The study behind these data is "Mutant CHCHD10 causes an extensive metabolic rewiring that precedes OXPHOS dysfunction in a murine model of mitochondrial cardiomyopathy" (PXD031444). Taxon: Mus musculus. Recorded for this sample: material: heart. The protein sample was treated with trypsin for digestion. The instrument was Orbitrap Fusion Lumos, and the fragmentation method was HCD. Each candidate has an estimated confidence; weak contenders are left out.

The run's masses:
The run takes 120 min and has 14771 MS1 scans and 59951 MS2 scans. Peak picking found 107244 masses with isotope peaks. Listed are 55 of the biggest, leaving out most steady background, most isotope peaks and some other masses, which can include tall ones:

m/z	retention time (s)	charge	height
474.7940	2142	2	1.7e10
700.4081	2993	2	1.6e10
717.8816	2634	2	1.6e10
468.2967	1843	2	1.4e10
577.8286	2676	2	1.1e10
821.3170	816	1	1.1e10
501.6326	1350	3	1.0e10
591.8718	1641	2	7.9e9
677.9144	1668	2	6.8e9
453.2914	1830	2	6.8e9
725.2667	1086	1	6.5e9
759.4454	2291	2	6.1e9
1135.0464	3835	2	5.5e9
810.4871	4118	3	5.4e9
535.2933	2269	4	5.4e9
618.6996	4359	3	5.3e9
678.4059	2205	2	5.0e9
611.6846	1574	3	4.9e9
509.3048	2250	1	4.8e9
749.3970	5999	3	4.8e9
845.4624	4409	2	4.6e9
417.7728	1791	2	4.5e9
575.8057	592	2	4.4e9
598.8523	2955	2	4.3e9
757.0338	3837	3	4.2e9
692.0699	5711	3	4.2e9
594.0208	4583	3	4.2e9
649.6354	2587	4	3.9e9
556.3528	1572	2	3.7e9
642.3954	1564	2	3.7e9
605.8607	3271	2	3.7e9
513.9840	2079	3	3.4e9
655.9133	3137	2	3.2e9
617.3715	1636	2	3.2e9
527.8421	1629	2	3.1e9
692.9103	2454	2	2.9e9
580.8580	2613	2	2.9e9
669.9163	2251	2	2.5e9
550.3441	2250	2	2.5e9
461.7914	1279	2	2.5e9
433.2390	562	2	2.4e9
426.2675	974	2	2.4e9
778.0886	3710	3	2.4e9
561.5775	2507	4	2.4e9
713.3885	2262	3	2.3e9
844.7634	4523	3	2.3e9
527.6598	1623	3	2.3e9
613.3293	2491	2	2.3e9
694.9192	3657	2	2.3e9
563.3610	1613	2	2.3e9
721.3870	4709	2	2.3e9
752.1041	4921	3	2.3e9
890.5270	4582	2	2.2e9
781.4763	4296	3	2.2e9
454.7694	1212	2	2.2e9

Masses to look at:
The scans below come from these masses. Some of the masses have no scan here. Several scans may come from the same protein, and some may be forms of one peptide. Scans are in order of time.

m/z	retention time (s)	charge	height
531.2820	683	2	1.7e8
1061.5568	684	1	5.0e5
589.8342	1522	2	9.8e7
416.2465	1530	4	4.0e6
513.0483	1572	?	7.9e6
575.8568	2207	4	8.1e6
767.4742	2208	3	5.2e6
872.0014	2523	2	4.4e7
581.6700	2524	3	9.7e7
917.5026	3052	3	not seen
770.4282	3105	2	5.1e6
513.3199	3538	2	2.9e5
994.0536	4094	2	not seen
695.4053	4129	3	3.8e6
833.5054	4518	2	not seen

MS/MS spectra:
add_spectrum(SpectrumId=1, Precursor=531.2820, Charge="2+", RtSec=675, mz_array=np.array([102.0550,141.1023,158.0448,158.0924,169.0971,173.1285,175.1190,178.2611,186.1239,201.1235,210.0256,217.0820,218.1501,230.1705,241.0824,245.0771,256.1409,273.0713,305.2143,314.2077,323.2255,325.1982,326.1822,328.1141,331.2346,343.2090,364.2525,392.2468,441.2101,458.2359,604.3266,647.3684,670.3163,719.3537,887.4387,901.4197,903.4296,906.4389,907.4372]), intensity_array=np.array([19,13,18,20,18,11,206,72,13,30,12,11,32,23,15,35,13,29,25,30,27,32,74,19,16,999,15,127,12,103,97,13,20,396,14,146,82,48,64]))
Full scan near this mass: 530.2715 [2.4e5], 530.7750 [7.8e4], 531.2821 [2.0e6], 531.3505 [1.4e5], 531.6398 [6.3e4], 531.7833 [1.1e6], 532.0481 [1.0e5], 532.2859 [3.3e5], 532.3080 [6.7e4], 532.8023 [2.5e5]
Annotation: 175.1190 (y_1 +R), 343.2090 (y_3 +PA), 458.2359 (y_4 +D), 670.3163 (y_6 +PD), 392.2468 (b_1 +(tmtpro)-S), 604.3266 (b_3 +PD), 719.3537 (b_4 +D), 887.4387 (b_6 +PA), 158.0924 (y_1-NH3), 325.1982 (y_3-H2O), 326.1822 (y_3-NH3), 441.2101 (y_4-NH3), 364.2525 (a_1), 141.1023 (int PA-CO), 169.0971 (int PA), 328.1141 (int PDD), 305.2143 (tag ion)
Leading candidate: (tmtpro)-SPDDPAR (high)

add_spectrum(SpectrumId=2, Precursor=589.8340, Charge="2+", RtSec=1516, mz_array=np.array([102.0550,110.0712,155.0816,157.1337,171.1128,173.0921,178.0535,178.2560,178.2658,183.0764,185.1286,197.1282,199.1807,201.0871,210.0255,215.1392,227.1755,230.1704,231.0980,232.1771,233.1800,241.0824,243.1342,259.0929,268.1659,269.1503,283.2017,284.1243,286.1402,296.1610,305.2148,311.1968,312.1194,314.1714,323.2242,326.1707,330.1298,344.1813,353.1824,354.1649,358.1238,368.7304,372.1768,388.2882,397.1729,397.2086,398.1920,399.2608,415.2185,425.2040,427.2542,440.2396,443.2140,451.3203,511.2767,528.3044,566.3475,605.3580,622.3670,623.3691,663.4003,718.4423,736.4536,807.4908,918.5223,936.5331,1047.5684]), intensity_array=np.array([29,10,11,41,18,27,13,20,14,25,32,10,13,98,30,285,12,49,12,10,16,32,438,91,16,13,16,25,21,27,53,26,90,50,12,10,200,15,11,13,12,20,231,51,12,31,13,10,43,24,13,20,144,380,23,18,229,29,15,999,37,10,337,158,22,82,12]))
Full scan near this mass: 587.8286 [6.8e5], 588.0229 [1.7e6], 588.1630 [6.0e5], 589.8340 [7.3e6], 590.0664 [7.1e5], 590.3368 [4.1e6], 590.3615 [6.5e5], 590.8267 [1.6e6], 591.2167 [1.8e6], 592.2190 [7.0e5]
Annotation: 451.3203 (y_1 +K(tmtpro)), 566.3475 (y_2 +D), 623.3691 (y_3 +G), 736.4536 (y_4 +L), 368.7304 (y_4^2), 807.4908 (y_5 +A), 936.5331 (y_6 +E), 243.1342 (b_2 +IE), 372.1768 (b_3 +E), 443.2140 (b_4 +A), 605.3580 (y_3-H2O), 718.4423 (y_4-H2O), 918.5223 (y_6-H2O), 1047.5684 (y_7-H2O), 354.1649 (b_3-H2O), 425.2040 (b_4-H2O), 215.1392 (a_2), 344.1813 (a_3), 415.2185 (a_4), 157.1337 (int AL-CO), 171.1128 (int LG), 173.0921 (int EA-CO), 183.0764 (int EA-H2O), 185.1286 (int AL), 201.0871 (int EA), 231.0980 (int EE-CO), 241.0824 (int EE-H2O), 259.0929 (int EE), 286.1402 (int LGD), 296.1610 (int EAL-H2O), 312.1194 (int EEA-H2O), 314.1714 (int EAL), 330.1298 (int EEA), 102.0550 (E immonium), 305.2148 (tag ion)
Leading candidate: IEEALGDK(tmtpro) (very high)

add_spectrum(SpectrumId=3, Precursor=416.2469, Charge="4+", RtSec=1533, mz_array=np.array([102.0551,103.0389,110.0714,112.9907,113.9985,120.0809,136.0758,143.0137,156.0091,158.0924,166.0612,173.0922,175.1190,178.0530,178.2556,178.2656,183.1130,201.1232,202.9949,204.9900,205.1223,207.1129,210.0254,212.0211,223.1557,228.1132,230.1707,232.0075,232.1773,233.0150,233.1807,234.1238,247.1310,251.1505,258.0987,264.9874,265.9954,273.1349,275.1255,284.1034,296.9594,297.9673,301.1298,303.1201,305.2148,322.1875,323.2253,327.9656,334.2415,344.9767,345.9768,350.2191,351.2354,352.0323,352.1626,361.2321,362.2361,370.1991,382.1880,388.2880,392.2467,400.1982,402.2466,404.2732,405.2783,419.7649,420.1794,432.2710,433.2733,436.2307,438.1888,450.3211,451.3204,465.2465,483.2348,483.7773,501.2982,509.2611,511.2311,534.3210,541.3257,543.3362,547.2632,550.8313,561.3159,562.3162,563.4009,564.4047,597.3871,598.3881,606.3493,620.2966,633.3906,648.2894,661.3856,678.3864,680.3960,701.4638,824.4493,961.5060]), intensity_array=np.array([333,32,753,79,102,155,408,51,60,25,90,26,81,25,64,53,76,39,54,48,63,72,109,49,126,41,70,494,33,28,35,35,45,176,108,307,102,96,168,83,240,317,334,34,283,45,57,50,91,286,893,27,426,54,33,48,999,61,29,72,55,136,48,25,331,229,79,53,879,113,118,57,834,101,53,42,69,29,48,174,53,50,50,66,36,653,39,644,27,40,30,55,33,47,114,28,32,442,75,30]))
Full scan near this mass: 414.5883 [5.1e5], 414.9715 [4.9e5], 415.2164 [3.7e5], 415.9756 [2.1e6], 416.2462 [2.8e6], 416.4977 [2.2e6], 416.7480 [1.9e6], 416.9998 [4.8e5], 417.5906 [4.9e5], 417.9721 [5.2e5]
Annotation: 451.3204 (y_1 +K(tmtpro)), 564.4047 (y_2 +L), 701.4638 (y_3 +H), 351.2354 (y_3^2), 419.7649 (y_4^2 +H), 501.2982 (y_5^2 +Y), 550.8313 (y_6^2 +V), 362.2361 (b_1 +(tmtpro)-G), 433.2733 (b_2 +A), 562.3162 (b_3 +E), 661.3856 (b_4 +V), 824.4493 (b_5 +Y), 961.5060 (b_6 +H), 606.3493 (y_7-H2O^2), 334.2415 (a_1), 405.2783 (a_2), 534.3210 (a_3), 633.3906 (a_4), 223.1557 (int HL-CO), 247.1310 (int HH-CO), 251.1505 (int HL), 273.1349 (int YH-CO), 275.1255 (int HH), 301.1298 (int YH), 400.1982 (int VYH), 438.1888 (int YHH), 102.0551 (E immonium), 110.0714 (H immonium), 136.0758 (Y immonium), 305.2148 (tag ion)
Leading candidate: (tmtpro)-GAEVYHHLK(tmtpro) (very high)

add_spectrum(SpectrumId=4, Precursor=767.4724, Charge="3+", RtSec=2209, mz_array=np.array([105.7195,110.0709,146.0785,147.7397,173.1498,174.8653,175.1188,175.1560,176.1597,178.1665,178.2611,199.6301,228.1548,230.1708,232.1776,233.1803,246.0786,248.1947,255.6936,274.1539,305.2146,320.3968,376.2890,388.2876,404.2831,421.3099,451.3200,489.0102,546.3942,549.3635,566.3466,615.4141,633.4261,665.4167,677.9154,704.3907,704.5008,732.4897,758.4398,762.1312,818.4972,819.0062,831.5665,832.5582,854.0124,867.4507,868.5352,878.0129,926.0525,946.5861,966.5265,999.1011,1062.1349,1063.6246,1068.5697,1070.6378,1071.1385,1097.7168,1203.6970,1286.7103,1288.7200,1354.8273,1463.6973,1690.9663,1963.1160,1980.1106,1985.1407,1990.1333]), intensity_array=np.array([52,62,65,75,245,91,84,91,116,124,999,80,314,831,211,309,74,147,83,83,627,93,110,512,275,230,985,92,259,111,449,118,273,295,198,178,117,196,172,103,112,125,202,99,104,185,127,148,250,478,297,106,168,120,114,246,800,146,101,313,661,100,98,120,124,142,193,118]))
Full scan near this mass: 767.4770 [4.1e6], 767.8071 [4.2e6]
Annotation: 451.3200 (y_1 +K(tmtpro)), 566.3466 (y_2 +D), 665.4167 (y_3 +V), 1097.7168 (y_4 +K(tmtpro)), 549.3635 (y_4^2), 1354.8273 (y_6 +QE), 677.9154 (y_6^2), 878.0129 (y_10^2), 546.3942 (b_2 +K(tmtpro)L), 633.4261 (b_3 +S), 732.4897 (b_4 +V), 831.5665 (b_5 +V), 946.5861 (b_6 +D), 1203.6970 (b_8 +QE), 818.4972 (b_9^2 +K(tmtpro)), 926.0525 (y_11-NH3^2), 615.4141 (b_3-H2O), 704.5008 (a_4), 305.2146 (tag ion), 819.0062 (b_9^2 isotope)
Leading candidate: K(tmtpro)LSVVDQEK(tmtpro)VDK(tmtpro) (very high)

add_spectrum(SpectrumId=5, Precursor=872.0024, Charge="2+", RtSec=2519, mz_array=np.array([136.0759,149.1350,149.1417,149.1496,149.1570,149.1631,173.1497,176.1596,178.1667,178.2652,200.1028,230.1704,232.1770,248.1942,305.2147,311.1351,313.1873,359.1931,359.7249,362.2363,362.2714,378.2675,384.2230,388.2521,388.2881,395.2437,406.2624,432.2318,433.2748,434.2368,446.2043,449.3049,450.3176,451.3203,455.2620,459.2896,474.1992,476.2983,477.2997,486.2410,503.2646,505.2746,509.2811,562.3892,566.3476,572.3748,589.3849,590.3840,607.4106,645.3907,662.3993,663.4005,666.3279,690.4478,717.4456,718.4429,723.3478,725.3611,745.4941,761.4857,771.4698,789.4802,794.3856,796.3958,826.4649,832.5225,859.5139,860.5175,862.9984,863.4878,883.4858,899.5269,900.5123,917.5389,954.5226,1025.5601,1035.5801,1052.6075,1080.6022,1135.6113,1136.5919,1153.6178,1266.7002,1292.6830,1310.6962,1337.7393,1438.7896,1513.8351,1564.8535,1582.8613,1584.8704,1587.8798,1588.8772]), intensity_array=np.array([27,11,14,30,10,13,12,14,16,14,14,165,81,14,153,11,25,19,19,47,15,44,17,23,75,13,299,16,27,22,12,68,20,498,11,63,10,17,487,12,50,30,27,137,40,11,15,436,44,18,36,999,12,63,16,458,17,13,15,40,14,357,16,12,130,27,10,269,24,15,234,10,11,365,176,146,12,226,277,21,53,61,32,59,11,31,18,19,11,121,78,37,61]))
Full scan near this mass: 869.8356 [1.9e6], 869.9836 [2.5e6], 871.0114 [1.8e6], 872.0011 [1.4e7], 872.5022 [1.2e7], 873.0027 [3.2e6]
Annotation: 451.3203 (y_1 +K(tmtpro)), 566.3476 (y_2 +D), 663.4005 (y_3 +P), 826.4649 (y_4 +Y), 883.4858 (y_5 +G), 954.5226 (y_6 +A), 1025.5601 (y_7 +A), 1153.6178 (y_8 +Q), 1266.7002 (y_9 +I), 1337.7393 (y_10 +A), 406.2624 (b_1 +(tmtpro)-T), 477.2997 (b_2 +A), 590.3840 (b_3 +I), 718.4429 (b_4 +Q), 789.4802 (b_5 +A), 860.5175 (b_6 +A), 917.5389 (b_7 +G), 1080.6022 (b_8 +Y), 1292.6830 (b_10 +PD), 645.3907 (y_3-H2O), 1135.6113 (y_8-H2O), 1136.5919 (y_8-NH3), 459.2896 (b_2-H2O), 572.3748 (b_3-H2O), 771.4698 (b_5-H2O), 899.5269 (b_7-H2O), 900.5123 (b_7-NH3), 378.2675 (a_1), 449.3049 (a_2), 562.3892 (a_3), 690.4478 (a_4), 761.4857 (a_5), 832.5225 (a_6), 1052.6075 (a_8), 862.9984 (precursor-H2O^2), 863.4878 (precursor-NH3^2), 200.1028 (int QA), 313.1873 (int AIQ), 384.2230 (int AIQA), 136.0759 (Y immonium), 305.2147 (tag ion)
Leading candidate: (tmtpro)-TAIQAAGYPDK(tmtpro) (very high)

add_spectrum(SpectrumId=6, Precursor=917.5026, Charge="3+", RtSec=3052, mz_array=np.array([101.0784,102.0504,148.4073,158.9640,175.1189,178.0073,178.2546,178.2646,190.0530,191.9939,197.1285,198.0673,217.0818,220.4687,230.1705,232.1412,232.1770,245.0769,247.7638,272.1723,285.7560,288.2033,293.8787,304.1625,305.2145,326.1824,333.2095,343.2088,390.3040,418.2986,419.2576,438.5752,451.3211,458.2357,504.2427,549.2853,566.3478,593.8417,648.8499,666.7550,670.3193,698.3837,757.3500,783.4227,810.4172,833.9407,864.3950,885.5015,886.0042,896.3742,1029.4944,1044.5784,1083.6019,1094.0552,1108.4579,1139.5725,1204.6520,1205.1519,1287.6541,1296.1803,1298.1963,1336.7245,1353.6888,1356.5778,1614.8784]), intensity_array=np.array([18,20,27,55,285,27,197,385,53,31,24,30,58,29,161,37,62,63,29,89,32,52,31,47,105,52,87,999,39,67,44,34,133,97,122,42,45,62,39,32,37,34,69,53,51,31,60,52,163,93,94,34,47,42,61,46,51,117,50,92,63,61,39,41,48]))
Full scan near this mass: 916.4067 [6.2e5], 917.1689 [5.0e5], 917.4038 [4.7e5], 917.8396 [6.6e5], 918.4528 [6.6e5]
Against scan 1, this peptide measures about 1688.94 Da heavier. Shared peaks include that scan's y_1, y_3, y_4 and y_6.
Annotation: 175.1189 (y_1 +R), 343.2088 (y_3 +PA), 458.2357 (y_4 +D), 670.3193 (y_6 +PD), 757.3500 (y_7 +S), 1336.7245 (y_9 +FK(tmtpro)), 419.2576 (b_1 +(tmtpro)-N), 593.8417 (b_5^2), 1204.6520 (b_13^2), 326.1824 (y_3-NH3), 305.2145 (tag ion), 1205.1519 (b_13^2 isotope)
Leading candidate: (tmtpro)-NGK(tmtpro)YDLDFK(tmtpro)SPDDPAR (very high)
Looks chimeric with: (tmtpro)-EDAEDK(tmtpro)VTFPDNYDAEER/3 at m/z 917.78, with 304.1625 (y_2), 504.2427 (y_4), 549.2853 (b_2), 864.3950 (b_5), 896.3742 (y_7), 1108.4579 (y_9), 1356.5778 (y_11)

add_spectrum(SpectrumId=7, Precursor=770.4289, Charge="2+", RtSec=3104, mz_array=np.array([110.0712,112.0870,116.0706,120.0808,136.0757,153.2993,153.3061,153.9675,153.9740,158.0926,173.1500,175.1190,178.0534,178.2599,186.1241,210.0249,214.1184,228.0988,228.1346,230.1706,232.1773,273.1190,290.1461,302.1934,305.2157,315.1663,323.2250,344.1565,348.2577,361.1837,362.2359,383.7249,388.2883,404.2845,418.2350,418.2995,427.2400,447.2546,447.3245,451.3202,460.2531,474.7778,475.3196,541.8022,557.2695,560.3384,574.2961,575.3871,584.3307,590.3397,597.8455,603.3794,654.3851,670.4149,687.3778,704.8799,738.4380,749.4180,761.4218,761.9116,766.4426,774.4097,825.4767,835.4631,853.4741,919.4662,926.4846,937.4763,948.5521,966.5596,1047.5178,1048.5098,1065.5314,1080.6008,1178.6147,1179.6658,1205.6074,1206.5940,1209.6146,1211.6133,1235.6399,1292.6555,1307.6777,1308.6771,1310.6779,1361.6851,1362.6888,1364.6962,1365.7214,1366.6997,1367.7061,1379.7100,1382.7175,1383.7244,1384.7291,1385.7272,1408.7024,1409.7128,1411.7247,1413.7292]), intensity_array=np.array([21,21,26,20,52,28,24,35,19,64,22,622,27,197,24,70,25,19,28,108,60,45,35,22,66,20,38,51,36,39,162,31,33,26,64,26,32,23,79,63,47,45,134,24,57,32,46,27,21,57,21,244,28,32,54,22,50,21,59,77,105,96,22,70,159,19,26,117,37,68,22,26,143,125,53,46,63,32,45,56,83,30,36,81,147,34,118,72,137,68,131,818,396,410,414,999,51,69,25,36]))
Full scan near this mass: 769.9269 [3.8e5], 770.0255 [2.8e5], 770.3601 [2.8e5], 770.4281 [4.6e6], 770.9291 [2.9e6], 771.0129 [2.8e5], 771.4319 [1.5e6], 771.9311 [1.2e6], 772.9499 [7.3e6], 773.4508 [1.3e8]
Annotation: 175.1190 (y_1 +R), 290.1461 (y_2 +D), 361.1837 (y_3 +A), 460.2531 (y_4 +V), 574.2961 (y_5 +N), 687.3778 (y_6 +L), 774.4097 (y_7 +S), 937.4763 (y_8 +Y), 1065.5314 (y_9 +Q), 1178.6147 (y_10 +I), 362.2359 (b_1 +(tmtpro)-G), 475.3196 (b_2 +I), 603.3794 (b_3 +Q), 766.4426 (b_4 +Y), 853.4741 (b_5 +S), 966.5596 (b_6 +L), 1080.6008 (b_7 +N), 1179.6658 (b_8 +V), 1365.7214 (b_10 +AD), 158.0926 (y_1-NH3), 273.1190 (y_2-NH3), 344.1565 (y_3-NH3), 557.2695 (y_5-NH3), 919.4662 (y_8-H2O), 1047.5178 (y_9-H2O), 1048.5098 (y_9-NH3), 749.4180 (b_4-NH3), 835.4631 (b_5-H2O), 948.5521 (b_6-H2O), 447.3245 (a_2), 575.3871 (a_3), 825.4767 (a_5), 761.4218 (precursor-H2O^2), 761.9116 (precursor-NH3^2), 315.1663 (int SLN), 112.0870 (R-NH3 immonium), 136.0757 (Y immonium), 305.2157 (tag ion)
Leading candidate: (tmtpro)-GIQYSLNVADR (very high)

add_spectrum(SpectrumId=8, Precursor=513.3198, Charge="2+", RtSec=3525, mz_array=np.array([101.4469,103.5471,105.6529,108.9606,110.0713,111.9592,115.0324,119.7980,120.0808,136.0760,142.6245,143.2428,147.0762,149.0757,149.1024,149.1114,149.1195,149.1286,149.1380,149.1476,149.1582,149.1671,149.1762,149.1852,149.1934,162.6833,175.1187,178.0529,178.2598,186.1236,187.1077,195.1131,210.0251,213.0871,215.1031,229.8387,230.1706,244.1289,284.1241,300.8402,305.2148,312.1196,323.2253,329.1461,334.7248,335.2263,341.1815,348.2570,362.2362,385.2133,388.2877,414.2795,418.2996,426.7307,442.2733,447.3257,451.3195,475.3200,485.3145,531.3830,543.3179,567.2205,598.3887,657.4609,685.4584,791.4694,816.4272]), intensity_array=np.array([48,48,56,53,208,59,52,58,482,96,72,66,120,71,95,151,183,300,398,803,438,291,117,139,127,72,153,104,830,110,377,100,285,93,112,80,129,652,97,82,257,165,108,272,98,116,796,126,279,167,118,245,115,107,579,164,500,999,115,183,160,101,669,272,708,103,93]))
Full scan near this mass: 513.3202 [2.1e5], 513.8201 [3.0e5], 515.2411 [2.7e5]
Annotation: 147.0762 (y_1 +Q), 244.1289 (y_2 +P), 341.1815 (y_3 +P), 362.2362 (b_1 +(tmtpro)-G), 475.3200 (b_2 +I), 685.4584 (b_4 +PL), 447.3257 (a_2), 657.4609 (a_4), 305.2148 (tag ion)
Leading candidate: (tmtpro)-GIPLPPQ (high)

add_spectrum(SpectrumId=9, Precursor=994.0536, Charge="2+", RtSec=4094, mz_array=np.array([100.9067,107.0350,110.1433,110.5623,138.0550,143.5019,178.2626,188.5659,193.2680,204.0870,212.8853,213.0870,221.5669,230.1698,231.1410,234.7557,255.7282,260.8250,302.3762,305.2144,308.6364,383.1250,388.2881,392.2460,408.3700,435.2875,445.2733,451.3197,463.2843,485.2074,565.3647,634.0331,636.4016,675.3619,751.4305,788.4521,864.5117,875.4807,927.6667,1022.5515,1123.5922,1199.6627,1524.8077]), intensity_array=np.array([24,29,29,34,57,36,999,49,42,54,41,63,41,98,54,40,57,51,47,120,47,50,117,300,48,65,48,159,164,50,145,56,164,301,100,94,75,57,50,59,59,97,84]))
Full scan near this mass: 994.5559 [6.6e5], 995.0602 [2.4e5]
Annotation: 451.3197 (y_1 +K(tmtpro)), 565.3647 (y_2 +N), 636.4016 (y_3 +A), 751.4305 (y_4 +D), 864.5117 (y_5 +I), 1199.6627 (y_8 +SFT), 1524.8077 (y_11 +PDI), 392.2460 (b_1 +(tmtpro)-S), 463.2843 (b_2 +A), 675.3619 (b_4 +PD), 788.4521 (b_5 +I), 875.4807 (b_6 +S), 1022.5515 (b_7 +F), 1123.5922 (b_8 +T), 445.2733 (b_2-H2O), 435.2875 (a_2), 213.0870 (int PD), 305.2144 (tag ion)
Leading candidate: (tmtpro)-SAPDISFTIDANK(tmtpro) (very high)

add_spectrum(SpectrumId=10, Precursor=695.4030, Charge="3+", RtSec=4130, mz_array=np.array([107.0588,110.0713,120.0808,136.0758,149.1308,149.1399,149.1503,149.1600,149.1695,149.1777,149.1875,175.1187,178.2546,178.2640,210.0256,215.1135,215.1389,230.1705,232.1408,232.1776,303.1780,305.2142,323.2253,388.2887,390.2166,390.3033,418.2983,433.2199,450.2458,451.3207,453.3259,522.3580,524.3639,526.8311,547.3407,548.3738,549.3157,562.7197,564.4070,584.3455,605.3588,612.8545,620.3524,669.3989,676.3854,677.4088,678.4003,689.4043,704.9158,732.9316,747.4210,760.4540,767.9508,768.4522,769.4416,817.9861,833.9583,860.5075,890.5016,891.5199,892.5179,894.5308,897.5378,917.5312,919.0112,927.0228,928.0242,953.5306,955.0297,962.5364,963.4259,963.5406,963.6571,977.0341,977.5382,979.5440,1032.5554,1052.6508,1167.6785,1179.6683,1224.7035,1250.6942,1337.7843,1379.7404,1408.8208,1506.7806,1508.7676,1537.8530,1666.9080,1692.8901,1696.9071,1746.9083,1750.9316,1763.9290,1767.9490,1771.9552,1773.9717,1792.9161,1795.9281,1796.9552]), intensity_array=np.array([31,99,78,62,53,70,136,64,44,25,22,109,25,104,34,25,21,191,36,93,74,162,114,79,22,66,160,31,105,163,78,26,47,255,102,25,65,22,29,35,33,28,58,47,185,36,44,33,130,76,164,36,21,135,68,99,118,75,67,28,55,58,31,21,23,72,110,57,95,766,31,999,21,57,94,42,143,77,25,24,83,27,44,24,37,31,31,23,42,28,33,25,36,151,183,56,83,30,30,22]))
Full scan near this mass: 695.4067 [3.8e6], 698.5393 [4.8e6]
Annotation: 175.1187 (y_1 +R), 232.1408 (y_2 +G), 303.1780 (y_3 +A), 450.2458 (y_4 +F), 549.3157 (y_5 +V), 620.3524 (y_6 +A), 1052.6508 (y_7 +K(tmtpro)), 526.8311 (y_7^2), 1167.6785 (y_8 +D), 584.3455 (y_8^2), 1224.7035 (y_9 +G), 612.8545 (y_9^2), 1337.7843 (y_10 +L), 669.3989 (y_10^2), 1408.8208 (y_11 +A), 704.9158 (y_11^2), 1537.8530 (y_12 +E), 769.4416 (y_12^2), 1666.9080 (y_13 +E), 833.9583 (y_13^2), 418.2983 (b_1 +(tmtpro)-I), 547.3407 (b_2 +E), 676.3854 (b_3 +E), 747.4210 (b_4 +A), 860.5075 (b_5 +L), 917.5312 (b_6 +G), 1032.5554 (b_7 +D), 732.9316 (b_8^2 +K(tmtpro)), 768.4522 (b_9^2 +A), 817.9861 (b_10^2 +V), 891.5199 (b_11^2 +F), 215.1135 (y_2-NH3), 433.2199 (y_4-NH3), 390.3033 (a_1), 689.4043 (precursor-H2O^3), 605.3588 (int GDK(tmtpro)), 120.0808 (F immonium), 305.2142 (tag ion)
Leading candidate: (tmtpro)-IEEALGDK(tmtpro)AVFAGR (very high)

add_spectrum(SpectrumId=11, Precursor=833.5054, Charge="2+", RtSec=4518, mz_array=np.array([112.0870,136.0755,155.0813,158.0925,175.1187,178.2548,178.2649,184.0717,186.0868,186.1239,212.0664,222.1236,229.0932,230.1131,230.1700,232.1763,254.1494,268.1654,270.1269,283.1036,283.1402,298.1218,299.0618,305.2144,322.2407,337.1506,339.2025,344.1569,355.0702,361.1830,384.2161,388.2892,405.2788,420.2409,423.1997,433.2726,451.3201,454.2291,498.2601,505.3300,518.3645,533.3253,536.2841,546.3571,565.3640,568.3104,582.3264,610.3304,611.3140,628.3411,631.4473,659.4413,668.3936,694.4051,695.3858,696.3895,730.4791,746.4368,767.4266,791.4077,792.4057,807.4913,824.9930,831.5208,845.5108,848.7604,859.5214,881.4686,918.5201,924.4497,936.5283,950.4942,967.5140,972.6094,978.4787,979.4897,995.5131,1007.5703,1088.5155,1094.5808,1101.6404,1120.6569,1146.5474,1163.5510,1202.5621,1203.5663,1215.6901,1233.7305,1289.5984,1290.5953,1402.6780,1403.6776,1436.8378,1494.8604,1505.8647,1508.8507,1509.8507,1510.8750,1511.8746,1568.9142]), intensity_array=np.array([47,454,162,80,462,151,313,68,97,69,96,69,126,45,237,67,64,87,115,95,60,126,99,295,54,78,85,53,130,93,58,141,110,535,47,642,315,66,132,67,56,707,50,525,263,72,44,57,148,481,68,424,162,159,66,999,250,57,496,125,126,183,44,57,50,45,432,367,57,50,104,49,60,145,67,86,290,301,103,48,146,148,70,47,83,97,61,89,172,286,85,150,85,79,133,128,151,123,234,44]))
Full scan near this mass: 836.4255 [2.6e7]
Annotation: 451.3201 (y_1 +K(tmtpro)), 565.3640 (y_2 +N), 694.4051 (y_3 +E), 807.4913 (y_4 +L), 936.5283 (y_5 +E), 1007.5703 (y_6 +A), 1120.6569 (y_7 +I), 1233.7305 (y_8 +L), 433.2726 (b_1 +(tmtpro)-Q), 546.3571 (b_2 +L), 659.4413 (b_3 +I), 730.4791 (b_4 +A), 859.5214 (b_5 +E), 972.6094 (b_6 +L), 1101.6404 (b_7 +E), 1215.6901 (b_8 +N), 918.5201 (y_5-H2O), 405.2788 (a_1), 518.3645 (a_2), 631.4473 (a_3), 831.5208 (a_5), 824.9930 (precursor-NH3^2), 305.2144 (tag ion)
Leading candidate: (tmtpro)-QLIAELENK(tmtpro) (very high)

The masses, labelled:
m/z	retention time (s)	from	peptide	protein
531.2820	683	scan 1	(tmtpro)-SPDDPAR	Eno3
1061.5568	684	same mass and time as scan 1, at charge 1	(tmtpro)-SPDDPAR	Eno3
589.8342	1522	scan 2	IEEALGDK(tmtpro)	Eno3
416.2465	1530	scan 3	(tmtpro)-GAEVYHHLK(tmtpro)	Eno3
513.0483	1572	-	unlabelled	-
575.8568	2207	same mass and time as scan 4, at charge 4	K(tmtpro)LSVVDQEK(tmtpro)VDK(tmtpro)	Eno3
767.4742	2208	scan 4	K(tmtpro)LSVVDQEK(tmtpro)VDK(tmtpro)	Eno3
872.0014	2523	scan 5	(tmtpro)-TAIQAAGYPDK(tmtpro)	Eno3
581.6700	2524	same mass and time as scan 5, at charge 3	(tmtpro)-TAIQAAGYPDK(tmtpro)	Eno3
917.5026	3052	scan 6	(tmtpro)-NGK(tmtpro)YDLDFK(tmtpro)SPDDPAR	Eno3
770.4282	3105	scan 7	(tmtpro)-GIQYSLNVADR	Dtna
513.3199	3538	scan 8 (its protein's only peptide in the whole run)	(tmtpro)-GIPLPPQ	Sh3bgr (or a close relative) (rests on one peptide)
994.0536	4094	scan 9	(tmtpro)-SAPDISFTIDANK(tmtpro)	Dtna
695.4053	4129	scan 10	(tmtpro)-IEEALGDK(tmtpro)AVFAGR	Eno3
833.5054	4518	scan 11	(tmtpro)-QLIAELENK(tmtpro)	Dtna (or a close relative)

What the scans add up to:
- Scans 1, 2, 3, 4, 5, 6 and 10: 7 peptides of Beta-enolase (Eno3, P21550). These scans cover residues 81-92, 185-193, 229-239, 254-269 and 413-426 of its 434 residues.
- Scans 7, 9 and 11: 3 peptides of Dystrobrevin alpha (Dtna, Q9D2N4). These scans cover residues 388-398, 455-467 and 471-479 of its 746 residues. 1 of the peptides could also come from a close relative.